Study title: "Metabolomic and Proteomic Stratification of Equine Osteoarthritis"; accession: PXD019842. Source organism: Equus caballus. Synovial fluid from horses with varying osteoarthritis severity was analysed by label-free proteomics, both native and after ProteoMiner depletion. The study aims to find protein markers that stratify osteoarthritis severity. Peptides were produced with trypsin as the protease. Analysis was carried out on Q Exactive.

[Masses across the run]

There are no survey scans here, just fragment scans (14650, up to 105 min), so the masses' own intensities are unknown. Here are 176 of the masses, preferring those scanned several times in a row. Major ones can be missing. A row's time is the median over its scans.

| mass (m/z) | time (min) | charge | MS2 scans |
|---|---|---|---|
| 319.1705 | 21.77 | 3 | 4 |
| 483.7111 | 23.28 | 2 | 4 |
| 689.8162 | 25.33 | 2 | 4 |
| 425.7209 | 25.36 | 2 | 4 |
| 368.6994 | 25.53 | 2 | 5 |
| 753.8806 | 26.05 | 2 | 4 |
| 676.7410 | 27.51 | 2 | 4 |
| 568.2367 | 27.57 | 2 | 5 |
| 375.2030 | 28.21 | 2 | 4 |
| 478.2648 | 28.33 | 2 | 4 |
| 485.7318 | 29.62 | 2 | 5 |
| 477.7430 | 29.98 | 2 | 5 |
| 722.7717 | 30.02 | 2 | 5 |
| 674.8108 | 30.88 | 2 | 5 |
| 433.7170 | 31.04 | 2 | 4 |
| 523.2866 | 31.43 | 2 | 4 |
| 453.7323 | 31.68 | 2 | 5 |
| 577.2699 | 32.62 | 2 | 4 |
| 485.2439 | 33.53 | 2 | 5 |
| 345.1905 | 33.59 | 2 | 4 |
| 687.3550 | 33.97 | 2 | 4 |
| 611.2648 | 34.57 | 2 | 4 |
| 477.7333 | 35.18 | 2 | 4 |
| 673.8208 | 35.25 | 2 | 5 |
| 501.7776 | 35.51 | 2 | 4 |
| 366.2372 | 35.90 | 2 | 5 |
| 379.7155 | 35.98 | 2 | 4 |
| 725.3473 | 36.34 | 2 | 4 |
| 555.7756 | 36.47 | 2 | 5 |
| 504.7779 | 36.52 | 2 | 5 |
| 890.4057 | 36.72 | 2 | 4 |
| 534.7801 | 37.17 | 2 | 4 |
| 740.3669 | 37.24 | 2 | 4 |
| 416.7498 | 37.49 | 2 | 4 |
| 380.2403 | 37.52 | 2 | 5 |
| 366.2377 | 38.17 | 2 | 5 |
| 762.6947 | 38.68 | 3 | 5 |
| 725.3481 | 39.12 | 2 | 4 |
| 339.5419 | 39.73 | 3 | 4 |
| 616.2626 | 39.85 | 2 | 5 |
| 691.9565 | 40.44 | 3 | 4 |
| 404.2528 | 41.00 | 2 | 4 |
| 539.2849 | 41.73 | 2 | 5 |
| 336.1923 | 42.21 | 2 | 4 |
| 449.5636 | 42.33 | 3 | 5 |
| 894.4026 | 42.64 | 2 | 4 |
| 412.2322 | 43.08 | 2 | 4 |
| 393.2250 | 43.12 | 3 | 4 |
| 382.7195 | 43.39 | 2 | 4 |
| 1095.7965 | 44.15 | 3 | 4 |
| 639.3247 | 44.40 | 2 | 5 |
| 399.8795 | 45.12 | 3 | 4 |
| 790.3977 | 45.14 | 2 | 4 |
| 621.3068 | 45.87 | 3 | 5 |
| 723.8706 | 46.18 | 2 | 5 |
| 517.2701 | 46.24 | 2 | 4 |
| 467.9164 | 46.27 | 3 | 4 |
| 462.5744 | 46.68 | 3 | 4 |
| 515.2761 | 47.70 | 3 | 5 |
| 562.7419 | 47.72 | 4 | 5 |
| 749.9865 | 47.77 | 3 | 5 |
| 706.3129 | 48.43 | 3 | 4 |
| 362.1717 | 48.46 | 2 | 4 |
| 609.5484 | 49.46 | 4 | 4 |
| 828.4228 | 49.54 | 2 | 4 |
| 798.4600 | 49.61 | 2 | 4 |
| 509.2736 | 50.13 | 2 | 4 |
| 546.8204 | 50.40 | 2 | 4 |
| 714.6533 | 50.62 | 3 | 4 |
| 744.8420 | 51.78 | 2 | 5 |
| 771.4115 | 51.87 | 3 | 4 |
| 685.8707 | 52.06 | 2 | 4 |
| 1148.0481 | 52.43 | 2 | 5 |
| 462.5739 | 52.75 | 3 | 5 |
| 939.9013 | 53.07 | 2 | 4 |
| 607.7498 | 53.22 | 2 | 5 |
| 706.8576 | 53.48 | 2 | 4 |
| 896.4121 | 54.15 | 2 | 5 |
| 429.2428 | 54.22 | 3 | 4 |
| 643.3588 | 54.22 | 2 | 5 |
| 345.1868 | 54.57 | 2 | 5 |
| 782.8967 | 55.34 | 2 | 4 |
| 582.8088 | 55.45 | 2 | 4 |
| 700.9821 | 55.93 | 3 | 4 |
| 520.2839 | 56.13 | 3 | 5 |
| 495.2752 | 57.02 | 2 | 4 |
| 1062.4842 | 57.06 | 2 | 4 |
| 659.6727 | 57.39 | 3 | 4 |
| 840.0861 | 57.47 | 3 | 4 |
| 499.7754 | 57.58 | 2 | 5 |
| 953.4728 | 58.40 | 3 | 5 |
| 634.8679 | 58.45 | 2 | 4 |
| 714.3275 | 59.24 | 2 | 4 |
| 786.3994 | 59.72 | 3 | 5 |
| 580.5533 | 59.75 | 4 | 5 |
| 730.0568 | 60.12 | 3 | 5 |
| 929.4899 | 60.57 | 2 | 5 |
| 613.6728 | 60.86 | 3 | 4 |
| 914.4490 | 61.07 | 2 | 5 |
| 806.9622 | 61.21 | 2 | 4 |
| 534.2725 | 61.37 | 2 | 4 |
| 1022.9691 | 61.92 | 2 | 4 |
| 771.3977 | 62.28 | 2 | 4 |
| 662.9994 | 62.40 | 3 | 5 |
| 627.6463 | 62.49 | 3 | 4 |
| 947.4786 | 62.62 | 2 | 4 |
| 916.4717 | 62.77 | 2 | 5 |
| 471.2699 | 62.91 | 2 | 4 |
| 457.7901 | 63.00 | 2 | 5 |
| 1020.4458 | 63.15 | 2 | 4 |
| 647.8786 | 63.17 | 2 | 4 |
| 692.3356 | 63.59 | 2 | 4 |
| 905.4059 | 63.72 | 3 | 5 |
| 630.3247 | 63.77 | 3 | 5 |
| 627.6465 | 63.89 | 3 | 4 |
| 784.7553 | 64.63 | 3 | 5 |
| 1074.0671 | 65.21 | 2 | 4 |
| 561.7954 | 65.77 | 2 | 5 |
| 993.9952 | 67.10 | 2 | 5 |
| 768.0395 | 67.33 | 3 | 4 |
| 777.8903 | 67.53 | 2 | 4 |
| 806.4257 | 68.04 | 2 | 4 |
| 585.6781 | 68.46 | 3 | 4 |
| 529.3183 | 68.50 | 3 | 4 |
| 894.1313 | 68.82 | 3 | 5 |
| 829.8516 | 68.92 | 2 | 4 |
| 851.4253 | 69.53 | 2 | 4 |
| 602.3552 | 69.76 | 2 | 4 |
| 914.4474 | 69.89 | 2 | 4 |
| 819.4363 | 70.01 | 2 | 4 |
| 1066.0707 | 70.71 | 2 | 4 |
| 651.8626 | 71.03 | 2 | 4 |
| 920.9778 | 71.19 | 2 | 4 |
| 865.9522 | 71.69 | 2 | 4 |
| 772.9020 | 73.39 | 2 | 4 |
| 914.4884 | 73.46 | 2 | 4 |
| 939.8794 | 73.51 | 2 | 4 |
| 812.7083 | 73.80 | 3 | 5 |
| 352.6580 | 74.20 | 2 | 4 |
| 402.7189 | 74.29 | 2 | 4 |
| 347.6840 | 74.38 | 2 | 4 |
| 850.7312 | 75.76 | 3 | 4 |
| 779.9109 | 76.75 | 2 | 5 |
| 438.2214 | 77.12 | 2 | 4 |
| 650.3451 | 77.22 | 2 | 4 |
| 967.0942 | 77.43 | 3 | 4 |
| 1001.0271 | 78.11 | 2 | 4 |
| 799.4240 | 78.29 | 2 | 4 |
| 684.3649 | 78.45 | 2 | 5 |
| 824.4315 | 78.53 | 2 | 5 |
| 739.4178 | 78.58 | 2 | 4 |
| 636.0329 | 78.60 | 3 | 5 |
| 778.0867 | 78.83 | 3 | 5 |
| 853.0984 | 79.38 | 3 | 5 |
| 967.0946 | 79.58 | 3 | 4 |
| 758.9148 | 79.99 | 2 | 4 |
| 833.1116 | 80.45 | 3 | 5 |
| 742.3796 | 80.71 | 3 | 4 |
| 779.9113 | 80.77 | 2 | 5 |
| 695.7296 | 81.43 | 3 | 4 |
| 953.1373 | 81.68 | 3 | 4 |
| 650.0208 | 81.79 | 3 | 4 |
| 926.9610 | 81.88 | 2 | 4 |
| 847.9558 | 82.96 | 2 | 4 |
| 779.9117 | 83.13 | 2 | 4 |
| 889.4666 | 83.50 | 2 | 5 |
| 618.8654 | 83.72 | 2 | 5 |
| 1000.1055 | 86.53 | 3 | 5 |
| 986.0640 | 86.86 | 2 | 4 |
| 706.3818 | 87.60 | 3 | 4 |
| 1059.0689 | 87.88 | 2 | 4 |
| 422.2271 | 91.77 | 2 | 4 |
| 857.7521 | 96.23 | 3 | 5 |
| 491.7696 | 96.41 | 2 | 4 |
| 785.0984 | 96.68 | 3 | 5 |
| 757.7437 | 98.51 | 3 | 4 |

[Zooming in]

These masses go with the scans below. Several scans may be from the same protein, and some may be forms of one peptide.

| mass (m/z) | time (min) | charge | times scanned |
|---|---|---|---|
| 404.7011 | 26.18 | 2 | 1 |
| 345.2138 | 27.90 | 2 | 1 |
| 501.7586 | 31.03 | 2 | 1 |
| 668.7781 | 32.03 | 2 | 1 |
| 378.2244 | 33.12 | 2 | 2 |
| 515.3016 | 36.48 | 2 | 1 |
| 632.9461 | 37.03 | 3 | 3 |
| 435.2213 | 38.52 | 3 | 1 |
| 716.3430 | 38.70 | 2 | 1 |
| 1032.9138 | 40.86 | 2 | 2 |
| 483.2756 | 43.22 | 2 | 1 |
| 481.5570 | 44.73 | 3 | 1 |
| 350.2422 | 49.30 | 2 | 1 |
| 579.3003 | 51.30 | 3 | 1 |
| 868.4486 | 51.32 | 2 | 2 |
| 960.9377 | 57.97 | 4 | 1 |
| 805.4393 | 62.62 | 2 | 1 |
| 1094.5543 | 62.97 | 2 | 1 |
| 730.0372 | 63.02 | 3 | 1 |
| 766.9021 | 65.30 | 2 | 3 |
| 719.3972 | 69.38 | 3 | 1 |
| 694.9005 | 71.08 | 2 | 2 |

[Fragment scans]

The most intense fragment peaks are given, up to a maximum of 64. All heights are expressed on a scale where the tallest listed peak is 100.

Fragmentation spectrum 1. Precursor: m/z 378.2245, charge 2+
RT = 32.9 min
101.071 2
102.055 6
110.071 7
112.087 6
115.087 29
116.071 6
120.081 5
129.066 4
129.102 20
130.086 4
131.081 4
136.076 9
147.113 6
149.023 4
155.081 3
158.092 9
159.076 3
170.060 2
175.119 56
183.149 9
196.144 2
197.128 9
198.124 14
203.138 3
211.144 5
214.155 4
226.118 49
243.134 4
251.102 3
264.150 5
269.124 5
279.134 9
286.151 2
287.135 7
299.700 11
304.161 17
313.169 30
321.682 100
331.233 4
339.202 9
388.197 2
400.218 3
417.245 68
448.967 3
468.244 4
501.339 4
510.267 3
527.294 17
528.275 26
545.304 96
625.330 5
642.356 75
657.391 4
Peptide call: LPGAQ[Deamidated]LR (0.95)
Fragment annotation: int GA-CO 101.071; immonium R-NH3 112.087; int GA 129.066; int PG 155.081; y1-NH3 158.092; y1 175.119; a2 183.149; b2 211.144; int PGA 226.118; int Q[Deamidated]L 243.134; y6-NH3²⁺ 313.169; y6²⁺ 321.682; b4 339.202; y3-NH3 400.218; y3 417.245; b5 468.244; y5-NH3 528.275; y5 545.304; y6-NH3 625.330; y6 642.356

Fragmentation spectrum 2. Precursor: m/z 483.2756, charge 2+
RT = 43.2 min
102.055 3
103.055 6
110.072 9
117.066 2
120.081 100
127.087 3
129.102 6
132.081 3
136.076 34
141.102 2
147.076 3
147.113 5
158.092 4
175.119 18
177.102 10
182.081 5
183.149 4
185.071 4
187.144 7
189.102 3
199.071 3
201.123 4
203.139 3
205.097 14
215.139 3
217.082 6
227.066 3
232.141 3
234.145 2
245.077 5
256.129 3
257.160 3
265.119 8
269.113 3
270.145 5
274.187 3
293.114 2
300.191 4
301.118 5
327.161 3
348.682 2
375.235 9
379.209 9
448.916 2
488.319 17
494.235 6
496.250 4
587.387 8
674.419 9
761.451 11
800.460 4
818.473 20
Peptide call: FGSSVITVR (0.99)
Fragment annotation: immonium F 120.081; y1-NH3 158.092; y1 175.119; a2 177.102; int IT-CO 187.144; int TV 201.123; b2 205.097; int IT 215.139; y2-NH3 257.160; y2 274.187; int SVI 300.191; y3 375.235; y4 488.319; y5 587.387; y6 674.419; y7 761.451; y8-H2O 800.460; y8 818.473

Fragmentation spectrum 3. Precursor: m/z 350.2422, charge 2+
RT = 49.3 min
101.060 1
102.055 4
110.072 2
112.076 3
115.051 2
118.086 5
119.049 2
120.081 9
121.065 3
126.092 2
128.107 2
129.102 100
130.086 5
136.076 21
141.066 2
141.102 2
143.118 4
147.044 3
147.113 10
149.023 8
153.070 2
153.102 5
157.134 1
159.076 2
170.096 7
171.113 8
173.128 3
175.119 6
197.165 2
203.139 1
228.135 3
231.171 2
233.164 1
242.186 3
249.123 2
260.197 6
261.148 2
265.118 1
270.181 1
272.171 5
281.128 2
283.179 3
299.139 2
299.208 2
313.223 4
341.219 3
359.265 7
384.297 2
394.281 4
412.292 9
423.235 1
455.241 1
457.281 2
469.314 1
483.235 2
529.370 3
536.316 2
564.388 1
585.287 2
Peptide call: VAGLVLK (0.98)
Fragment annotation: y1-H2O 129.102; y1-NH3 130.086; a2 143.118; y1 147.113; b2-H2O 153.102; b2 171.113; b3 228.135; y2-H2O 242.186; y2 260.197; a4 313.223; b4 341.219; y3 359.265; y5 529.370

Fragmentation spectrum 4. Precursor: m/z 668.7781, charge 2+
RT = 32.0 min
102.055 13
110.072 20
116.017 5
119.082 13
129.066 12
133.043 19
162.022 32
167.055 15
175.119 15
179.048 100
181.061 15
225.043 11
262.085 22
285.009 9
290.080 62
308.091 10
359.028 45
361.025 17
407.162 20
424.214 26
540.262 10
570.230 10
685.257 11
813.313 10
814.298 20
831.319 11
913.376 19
Peptide call: QEYGHSEVVEC[Carbamidomethyl] (0.90)
Fragment annotation: immonium E 102.055; immonium H 110.072; immonium C(cam) 133.043; y1 179.048; y2-H2O 290.080; y2 308.091; y3 407.162; b6-NH3 685.257; b7-H2O 813.313; b7-NH3 814.298; b7 831.319; b8-NH3 913.376

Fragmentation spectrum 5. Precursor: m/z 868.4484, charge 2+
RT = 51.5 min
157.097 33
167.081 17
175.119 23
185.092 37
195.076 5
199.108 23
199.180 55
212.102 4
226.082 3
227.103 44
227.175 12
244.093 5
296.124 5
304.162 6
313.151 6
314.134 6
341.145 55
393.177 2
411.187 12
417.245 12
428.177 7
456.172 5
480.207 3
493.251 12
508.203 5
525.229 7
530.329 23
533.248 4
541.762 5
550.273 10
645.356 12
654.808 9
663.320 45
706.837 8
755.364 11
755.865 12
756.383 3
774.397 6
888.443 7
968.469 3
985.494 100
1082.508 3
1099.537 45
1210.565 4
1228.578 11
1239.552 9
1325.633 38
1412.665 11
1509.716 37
Peptide call: IIPSPENPNEDILER (0.99)
Fragment annotation: int PS-CO 157.097; int PS-H2O 167.081; y1 175.119; int PS 185.092; int PE-CO 199.108; a2 199.180; int NP 212.102; int EN-H2O 226.082; int PE 227.103; b2 227.175; int EN 244.093; int SPE-H2O 296.124; y2 304.162; int SPE 314.134; int PEN 341.145; int PSPE 411.187; y3 417.245; int SPEN 428.177; int PNED 456.172; y8²⁺ 493.251; int PSPEN 525.229; y4 530.329; y9-NH3²⁺ 541.762; y9²⁺ 550.273; y5 645.356; y11-NH3²⁺ 654.808; y11²⁺ 663.320; y12²⁺ 706.837; y13²⁺ 755.364; y13²⁺ isotope 755.865; y6-H2O 756.383; y6 774.397; y7 888.443; y8-NH3 968.469; y8 985.494; y9-NH3 1082.508; y9 1099.537; y10-H2O 1210.565; y10 1228.578; y11 1325.633; y12 1412.665; y13 1509.716

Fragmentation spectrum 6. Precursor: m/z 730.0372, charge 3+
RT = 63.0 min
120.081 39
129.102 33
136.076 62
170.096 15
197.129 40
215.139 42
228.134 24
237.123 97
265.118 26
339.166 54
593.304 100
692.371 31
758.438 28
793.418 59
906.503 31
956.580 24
Peptide call: TYPNNFETTTLITVPTGYR (0.90)
Fragment annotation: immonium F 120.081; immonium Y 136.076; int VP 197.129; int TL 215.139; a2 237.123; b2 265.118; y5 593.304; y6 692.371; y7 793.418; y8 906.503

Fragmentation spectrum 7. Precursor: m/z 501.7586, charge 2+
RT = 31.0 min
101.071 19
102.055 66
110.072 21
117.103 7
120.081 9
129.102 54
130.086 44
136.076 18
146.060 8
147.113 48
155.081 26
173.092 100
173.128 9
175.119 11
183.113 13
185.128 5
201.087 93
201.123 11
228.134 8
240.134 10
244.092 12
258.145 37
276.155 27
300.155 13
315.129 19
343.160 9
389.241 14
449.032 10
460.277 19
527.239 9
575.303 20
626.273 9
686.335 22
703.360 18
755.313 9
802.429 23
Peptide call: AEVQDALQ[Deamidated]K (0.99)
Fragment annotation: immonium Q 101.071; immonium E 102.055; y1-H2O 129.102; y1-NH3 130.086; y1 147.113; a2 173.092; int AL 185.128; b2 201.087; int VQ 228.134; int QD 244.092; y2-H2O 258.145; y2 276.155; b3 300.155; int QDA 315.129; int VQD 343.160; y3 389.241; y4 460.277; y5 575.303; y6-NH3 686.335; y6 703.360; y7 802.429

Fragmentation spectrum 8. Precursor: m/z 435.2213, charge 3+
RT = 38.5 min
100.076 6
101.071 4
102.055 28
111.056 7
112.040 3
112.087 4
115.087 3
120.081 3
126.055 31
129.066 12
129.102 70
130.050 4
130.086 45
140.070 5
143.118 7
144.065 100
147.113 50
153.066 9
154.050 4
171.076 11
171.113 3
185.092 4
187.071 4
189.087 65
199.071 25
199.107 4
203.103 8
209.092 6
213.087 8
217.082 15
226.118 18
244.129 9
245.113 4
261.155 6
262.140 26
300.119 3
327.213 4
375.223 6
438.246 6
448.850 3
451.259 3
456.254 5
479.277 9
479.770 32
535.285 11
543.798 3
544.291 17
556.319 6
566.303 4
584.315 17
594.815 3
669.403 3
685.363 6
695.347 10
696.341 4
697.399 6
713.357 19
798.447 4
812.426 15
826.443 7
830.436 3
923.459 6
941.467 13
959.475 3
Peptide call: DTEGLRQELN[Deamidated]K (0.99)
Fragment annotation: immonium Q 101.071; immonium E 102.055; immonium R-NH3 112.087; y1-H2O 129.102; y1-NH3 130.086; y1 147.113; a2 189.087; b2-H2O 199.071; b2 217.082; y2-H2O 244.129; y2-NH3 245.113; y2 262.140; int GLR 327.213; y3 375.223; y7²⁺ 451.259; int EGLR 456.254; y8²⁺ 479.770; y9-H2O²⁺ 535.285; y9²⁺ 544.291; y10²⁺ 594.815

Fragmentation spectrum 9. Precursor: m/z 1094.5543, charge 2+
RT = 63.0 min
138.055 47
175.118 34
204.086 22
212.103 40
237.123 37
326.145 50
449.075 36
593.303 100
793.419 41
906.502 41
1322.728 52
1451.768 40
The same neutral mass as scan 6, at another charge and at about the same time. Recurring here: that scan's y5, y7 and y8.
Peptide call: TYPNNFETTTLITVPTGYR (0.90)
Fragment annotation: y1 175.118; int PN 212.103; a2 237.123; int PNN 326.145; y5 593.303; y7 793.419; y8 906.502; y12 1322.728; y13 1451.768

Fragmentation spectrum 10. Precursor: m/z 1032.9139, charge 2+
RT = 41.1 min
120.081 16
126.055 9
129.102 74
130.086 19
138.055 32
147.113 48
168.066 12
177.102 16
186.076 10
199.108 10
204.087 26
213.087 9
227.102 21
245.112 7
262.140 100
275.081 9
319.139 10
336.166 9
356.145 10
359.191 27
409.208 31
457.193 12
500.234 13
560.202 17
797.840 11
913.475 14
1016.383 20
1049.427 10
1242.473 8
Peptide call: GFNC[Carbamidomethyl]ESKPEPEETC[Trioxidation]FDK (0.40); else something else (0.60)
Fragment annotation: immonium F 120.081; y1-H2O 129.102; y1-NH3 130.086; y1 147.113; a2 177.102; int PE-CO 199.108; int PE 227.102; y2-NH3 245.112; y2 262.140; int NC[Carbamidomethyl] 275.081; b3 319.139; int EPE 356.145; y3 409.208; int PEET 457.193; y4 560.202; y8 1016.383; b9 1049.427; y10 1242.473

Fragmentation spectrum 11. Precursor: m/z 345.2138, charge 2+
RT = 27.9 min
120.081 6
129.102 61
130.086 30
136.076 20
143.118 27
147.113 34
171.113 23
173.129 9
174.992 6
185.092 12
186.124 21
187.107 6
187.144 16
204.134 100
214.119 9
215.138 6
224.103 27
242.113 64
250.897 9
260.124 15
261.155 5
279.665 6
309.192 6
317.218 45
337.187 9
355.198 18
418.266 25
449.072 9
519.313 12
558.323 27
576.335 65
Peptide call: LGTTLGK (0.99)
Fragment annotation: y1-H2O 129.102; y1-NH3 130.086; a2 143.118; y1 147.113; b2 171.113; y2-H2O 186.124; y2-NH3 187.107; int TL-CO 187.144; y2 204.134; int TL 215.138; int GTT-H2O 242.113; int GTT 260.124; y6-H2O²⁺ 279.665; y3 317.218; b4-H2O 355.198; y4 418.266; y5 519.313; y6-H2O 558.323; y6 576.335

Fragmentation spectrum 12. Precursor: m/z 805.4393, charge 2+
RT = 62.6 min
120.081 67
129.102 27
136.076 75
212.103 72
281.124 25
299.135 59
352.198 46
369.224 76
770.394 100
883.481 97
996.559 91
Peptide call: TTPNSLLISWQPPR (0.90)
Fragment annotation: int PN 212.103; int PNS-H2O 281.124; int PNS 299.135; y3-NH3 352.198; y3 369.224; y6 770.394; y7 883.481; y8 996.559

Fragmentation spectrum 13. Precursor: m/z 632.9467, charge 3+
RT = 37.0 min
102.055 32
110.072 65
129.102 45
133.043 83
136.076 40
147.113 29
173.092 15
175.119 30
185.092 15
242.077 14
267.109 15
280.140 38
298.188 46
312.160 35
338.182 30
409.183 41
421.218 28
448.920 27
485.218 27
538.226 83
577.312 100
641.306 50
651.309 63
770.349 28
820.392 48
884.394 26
Peptide call: AAHEEIC[Carbamidomethyl]TTNEGVM[Oxidation]YR (0.99)
Fragment annotation: immonium E 102.055; immonium H 110.072; immonium C(cam) 133.043; immonium Y 136.076; y1 175.119; int HE 267.109; b3 280.140; y2 338.182; b4 409.183; y3-CH4SO 421.218; y3 485.218; b5 538.226; y5-CH4SO 577.312; y5 641.306; b6 651.309; y6 770.349; y7-CH4SO 820.392; y7 884.394

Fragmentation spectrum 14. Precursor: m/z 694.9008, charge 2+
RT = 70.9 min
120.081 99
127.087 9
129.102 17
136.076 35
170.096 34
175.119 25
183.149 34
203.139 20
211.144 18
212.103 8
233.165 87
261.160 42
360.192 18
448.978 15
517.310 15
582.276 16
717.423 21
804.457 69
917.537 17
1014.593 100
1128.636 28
Peptide call: LFNPLSSLQTLR (0.99)
Fragment annotation: immonium F 120.081; y1 175.119; int PL-CO 183.149; int PL 211.144; int NP 212.103; a2 233.165; b2 261.160; y4 517.310; y6 717.423; y7 804.457; y8 917.537; y9 1014.593; y10 1128.636

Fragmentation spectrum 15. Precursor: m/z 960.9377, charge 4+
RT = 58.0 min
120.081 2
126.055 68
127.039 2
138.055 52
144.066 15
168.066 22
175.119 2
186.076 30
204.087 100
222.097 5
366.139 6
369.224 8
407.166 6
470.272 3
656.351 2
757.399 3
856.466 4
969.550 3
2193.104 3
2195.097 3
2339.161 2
Peptide call: FIN[Glycan:HexNAc6Hex3Fuc1]ETESTVIVTWTPPR (0.90)
Fragment annotation: immonium F 120.081; HexNAc fragment oxonium 138.055; HexNAc fragment oxonium 144.066; HexNAc-2H2O oxonium 168.066; y1 175.119; HexNAc-H2O oxonium 186.076; HexNAc oxonium 204.087; HexHexNAc oxonium 366.139; y3 369.224; y4 470.272; y5 656.351; y6 757.399; y7 856.466; y8 969.550; Y1 2193.104; Y1+Fuc 2339.161

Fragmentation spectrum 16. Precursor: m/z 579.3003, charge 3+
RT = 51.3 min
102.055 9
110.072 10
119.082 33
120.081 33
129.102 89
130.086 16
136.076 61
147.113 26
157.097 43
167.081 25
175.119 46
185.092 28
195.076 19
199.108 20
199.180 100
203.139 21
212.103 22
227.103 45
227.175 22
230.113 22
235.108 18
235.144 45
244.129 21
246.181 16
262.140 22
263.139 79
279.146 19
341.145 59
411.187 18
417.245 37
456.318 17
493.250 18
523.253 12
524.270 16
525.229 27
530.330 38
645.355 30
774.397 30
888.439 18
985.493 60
Same neutral mass as scan 5, in a different charge state and at about the same time. The peaks in common include scan 5's y1, y3, y4, y5, y6, y7, y8 and y8²⁺.
Peptide call: IIPSPENPNEDILER (0.99)
Fragment annotation: immonium E 102.055; y1 175.119; a2 199.180; b2 227.175; int PEN 341.145; int PSPE 411.187; y3 417.245; y8²⁺ 493.250; int PSPEN 525.229; y4 530.330; y5 645.355; y6 774.397; y7 888.439; y8 985.493

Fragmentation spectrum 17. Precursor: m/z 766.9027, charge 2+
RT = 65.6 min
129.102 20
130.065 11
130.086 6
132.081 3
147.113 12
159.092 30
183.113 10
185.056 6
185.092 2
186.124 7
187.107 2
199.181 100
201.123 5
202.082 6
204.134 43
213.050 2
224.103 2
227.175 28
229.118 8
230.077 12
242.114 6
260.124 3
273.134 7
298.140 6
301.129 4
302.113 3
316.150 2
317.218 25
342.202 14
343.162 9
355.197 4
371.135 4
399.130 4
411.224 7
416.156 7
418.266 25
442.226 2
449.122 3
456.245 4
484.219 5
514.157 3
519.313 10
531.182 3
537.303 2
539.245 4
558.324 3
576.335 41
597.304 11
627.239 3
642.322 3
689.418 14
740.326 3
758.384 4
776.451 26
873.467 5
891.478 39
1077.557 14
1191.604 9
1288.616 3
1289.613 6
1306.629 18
Against scan 11, this peptide measures about 843.38 Da heavier. Recurring here: scan 11's y1, y2, y3, y4, y5 and y6.
Peptide call: LLDNWDSLGTTLGK (0.99)
Fragment annotation: y1-H2O 129.102; y1-NH3 130.086; y1 147.113; immonium W 159.092; int SL-H2O 183.113; y2-H2O 186.124; y2-NH3 187.107; a2 199.181; int SL 201.123; int DN-CO 202.082; y2 204.134; b2 227.175; int LD 229.118; int DN 230.077; int GTT-H2O 242.114; int GTT 260.124; int NW-CO 273.134; int DSL-H2O 298.140; int NW 301.129; int WD 302.113; int DSL 316.150; y3 317.218; b3 342.202; int LDN 343.162; int DNW 416.156; y4 418.266; b4 456.245; y5 519.313; int DNWD 531.182; y6-H2O 558.324; y6 576.335; b5 642.322; y7 689.418; b6-NH3 740.326; p-NH3²⁺ 758.384; y8 776.451; y9-H2O 873.467; y9 891.478; y10 1077.557; y11 1191.604; y12-H2O 1288.616; y12 1306.629

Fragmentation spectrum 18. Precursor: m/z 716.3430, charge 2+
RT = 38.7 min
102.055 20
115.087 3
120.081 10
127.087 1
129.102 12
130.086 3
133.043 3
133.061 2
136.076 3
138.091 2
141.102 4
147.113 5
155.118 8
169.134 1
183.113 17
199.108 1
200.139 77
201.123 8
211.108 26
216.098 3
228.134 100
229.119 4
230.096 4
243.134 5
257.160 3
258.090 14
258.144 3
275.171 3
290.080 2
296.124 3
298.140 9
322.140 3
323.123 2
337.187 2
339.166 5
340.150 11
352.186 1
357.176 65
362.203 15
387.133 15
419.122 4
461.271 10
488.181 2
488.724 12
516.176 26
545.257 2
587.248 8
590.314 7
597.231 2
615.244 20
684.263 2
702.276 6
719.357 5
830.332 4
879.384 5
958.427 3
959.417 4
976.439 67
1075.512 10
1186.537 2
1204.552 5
Peptide call: NLEVPC[Carbamidomethyl]EEVSQK (0.99)
Fragment annotation: immonium E 102.055; y1-H2O 129.102; y1-NH3 130.086; immonium C(cam) 133.043; y1 147.113; a2 200.139; int EV-CO 201.123; b2-NH3 211.108; int SQ 216.098; b2 228.134; int EV 229.119; int PC[Carbamidomethyl]-CO 230.096; int LE 243.134; y2-H2O 257.160; int PC[Carbamidomethyl] 258.090; y2-NH3 258.144; y2 275.171; int C[Carbamidomethyl]E 290.080; b3-H2O 339.166; b3-NH3 340.150; b3 357.176; y3 362.203; int PC[Carbamidomethyl]E 387.133; int C[Carbamidomethyl]EE 419.122; y4 461.271; y8²⁺ 488.724; int PC[Carbamidomethyl]EE 516.176; y5 590.314; int PC[Carbamidomethyl]EEV 615.244; int PC[Carbamidomethyl]EEVS 702.276; y6 719.357; y7 879.384; y8-H2O 958.427; y8-NH3 959.417; y8 976.439; y9 1075.512; y10-H2O 1186.537; y10 1204.552

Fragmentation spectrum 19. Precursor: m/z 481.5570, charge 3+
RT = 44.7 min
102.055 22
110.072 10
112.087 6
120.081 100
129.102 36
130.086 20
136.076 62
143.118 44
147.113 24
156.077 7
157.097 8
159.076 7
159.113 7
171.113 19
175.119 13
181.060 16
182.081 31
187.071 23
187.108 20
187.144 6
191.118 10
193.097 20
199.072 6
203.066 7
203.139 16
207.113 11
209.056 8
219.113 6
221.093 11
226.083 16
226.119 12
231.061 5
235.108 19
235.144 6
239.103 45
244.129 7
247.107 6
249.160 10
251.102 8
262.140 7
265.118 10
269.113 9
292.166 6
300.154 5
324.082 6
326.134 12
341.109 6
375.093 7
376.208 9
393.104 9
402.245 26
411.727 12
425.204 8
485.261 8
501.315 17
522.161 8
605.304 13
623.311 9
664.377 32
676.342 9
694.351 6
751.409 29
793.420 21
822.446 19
Peptide call: ENDDFASFRVDK (0.99)
Fragment annotation: a1 102.055; immonium R-NH3 112.087; immonium F 120.081; y1-H2O 129.102; y1-NH3 130.086; y1 147.113; b2-H2O 226.083; y2-H2O 244.129; y2 262.140; b3-H2O 341.109; y6²⁺ 376.208; y7²⁺ 411.727; y8²⁺ 485.261; y5 664.377; y6 751.409; y7 822.446

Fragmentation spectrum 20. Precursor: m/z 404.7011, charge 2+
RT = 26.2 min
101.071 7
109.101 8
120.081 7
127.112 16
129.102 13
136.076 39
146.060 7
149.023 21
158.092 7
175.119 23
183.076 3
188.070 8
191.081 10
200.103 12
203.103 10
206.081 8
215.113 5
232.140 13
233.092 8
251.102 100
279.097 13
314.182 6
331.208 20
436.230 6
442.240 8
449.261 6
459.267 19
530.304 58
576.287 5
Peptide call: DYAQVGR (0.99)
Fragment annotation: immonium Q 101.071; immonium Y 136.076; y1-NH3 158.092; y1 175.119; int AQ 200.103; y2-NH3 215.113; y2 232.140; a2 251.102; b2 279.097; y3-NH3 314.182; y3 331.208; y4-NH3 442.240; y4 459.267; y5 530.304

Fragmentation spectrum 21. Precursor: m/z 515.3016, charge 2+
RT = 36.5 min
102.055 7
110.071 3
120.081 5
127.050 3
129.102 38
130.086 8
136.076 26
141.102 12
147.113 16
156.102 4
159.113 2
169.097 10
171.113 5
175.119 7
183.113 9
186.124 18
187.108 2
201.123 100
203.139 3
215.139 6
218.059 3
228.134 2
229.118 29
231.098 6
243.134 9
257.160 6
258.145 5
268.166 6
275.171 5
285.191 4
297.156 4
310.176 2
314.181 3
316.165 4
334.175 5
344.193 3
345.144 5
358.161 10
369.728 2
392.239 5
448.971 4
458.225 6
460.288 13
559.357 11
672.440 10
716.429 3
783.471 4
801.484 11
Peptide call: DLELVK[Carbamidomethyl]QK (0.90)
Fragment annotation: immonium E 102.055; y1-H2O 129.102; y1-NH3 130.086; y1 147.113; a2 201.123; int LE-CO 215.139; b2 229.118; int LE 243.134; y2-H2O 257.160; y2-NH3 258.145; y2 275.171; int VK[Carbamidomethyl] 285.191; int K[Carbamidomethyl]Q 314.181; b3 358.161; y6-H2O²⁺ 392.239; y3 460.288; y4 559.357; y5 672.440; y6-H2O 783.471; y6 801.484

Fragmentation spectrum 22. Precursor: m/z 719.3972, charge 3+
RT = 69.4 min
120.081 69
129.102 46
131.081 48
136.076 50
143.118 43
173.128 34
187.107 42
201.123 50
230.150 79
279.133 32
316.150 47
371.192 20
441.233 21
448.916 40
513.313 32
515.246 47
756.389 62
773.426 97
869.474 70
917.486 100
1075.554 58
Peptide call: TVQE[Carbamidomethyl]LQLLVSAGSPYPAVAR (0.30); else [Carbamidomethyl]-TVQELQLLVSAGSPYPAVAR (0.10); else something else (0.60)
Fragment annotation, assuming the first: immonium Y 136.076; a2 173.128; int VS 187.107; b2 201.123; y5 513.313; b4 515.246; b6 756.389; y7 773.426; b7 869.474; y9 917.486; y11 1075.554

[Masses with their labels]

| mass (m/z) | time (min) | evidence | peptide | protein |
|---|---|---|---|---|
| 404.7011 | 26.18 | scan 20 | DYAQVGR | Haptoglobin (F6XWM5) |
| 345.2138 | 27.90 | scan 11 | LGTTLGK | APOA1 |
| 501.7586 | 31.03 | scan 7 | AEVQDALQ[Deamidated]K | C4a anaphylatoxin (A0A9L0R7H5) |
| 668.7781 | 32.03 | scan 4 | QEYGHSEVVEC[Carbamidomethyl] | CFH |
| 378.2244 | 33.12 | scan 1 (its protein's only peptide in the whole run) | LPGAQ[Deamidated]LR | NFX1 (rests on one peptide) |
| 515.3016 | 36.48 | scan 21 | DLELVK[Carbamidomethyl]QK | APOA1 |
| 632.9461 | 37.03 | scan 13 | AAHEEIC[Carbamidomethyl]TTNEGVM[Oxidation]YR | FN1 |
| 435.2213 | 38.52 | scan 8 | DTEGLRQELN[Deamidated]K | APOA1 |
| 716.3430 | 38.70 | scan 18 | NLEVPC[Carbamidomethyl]EEVSQK | A2M |
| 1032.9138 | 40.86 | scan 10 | GFNC[Carbamidomethyl]ESKPEPEETC[Trioxidation]FDK (only a guess) | FN1, if the peptide is right |
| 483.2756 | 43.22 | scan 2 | FGSSVITVR | GPLD1 |
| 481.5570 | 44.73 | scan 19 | ENDDFASFRVDK | hrg |
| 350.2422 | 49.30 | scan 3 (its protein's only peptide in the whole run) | VAGLVLK | ARMC9 (rests on one peptide) |
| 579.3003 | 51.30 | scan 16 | IIPSPENPNEDILER | Joining chain of multimeric IgA and IgM (A0A9L0RV55) |
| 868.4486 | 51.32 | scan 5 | IIPSPENPNEDILER | Joining chain of multimeric IgA and IgM (A0A9L0RV55) |
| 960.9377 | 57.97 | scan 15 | FIN[Glycan:HexNAc6Hex3Fuc1]ETESTVIVTWTPPR | FN1 |
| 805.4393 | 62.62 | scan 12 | TTPNSLLISWQPPR | FN1 |
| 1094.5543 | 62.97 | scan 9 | TYPNNFETTTLITVPTGYR | C1R |
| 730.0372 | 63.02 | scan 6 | TYPNNFETTTLITVPTGYR | C1R |
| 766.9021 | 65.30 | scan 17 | LLDNWDSLGTTLGK | APOA1 |
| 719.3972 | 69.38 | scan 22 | TVQE[Carbamidomethyl]LQLLVSAGSPYPAVAR (only a guess) | C4a anaphylatoxin (A0A9L0R7H5), if the peptide is right |
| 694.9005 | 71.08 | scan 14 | LFNPLSSLQTLR | CPN2 |

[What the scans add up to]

- Scans 8, 11, 17 and 21: 4 peptides of Apolipoprotein A-I (APOA1, A0A9L0RR06). These scans cover residues 69-82 and 101-119 of its 251 residues.
- Scans 12, 13 and 15: 3 peptides of Fibronectin (FN1, Q28377). These scans cover residues 464-479, 1005-1021 and 2005-2018 of its 2477 residues. Scan 10 may belong here too.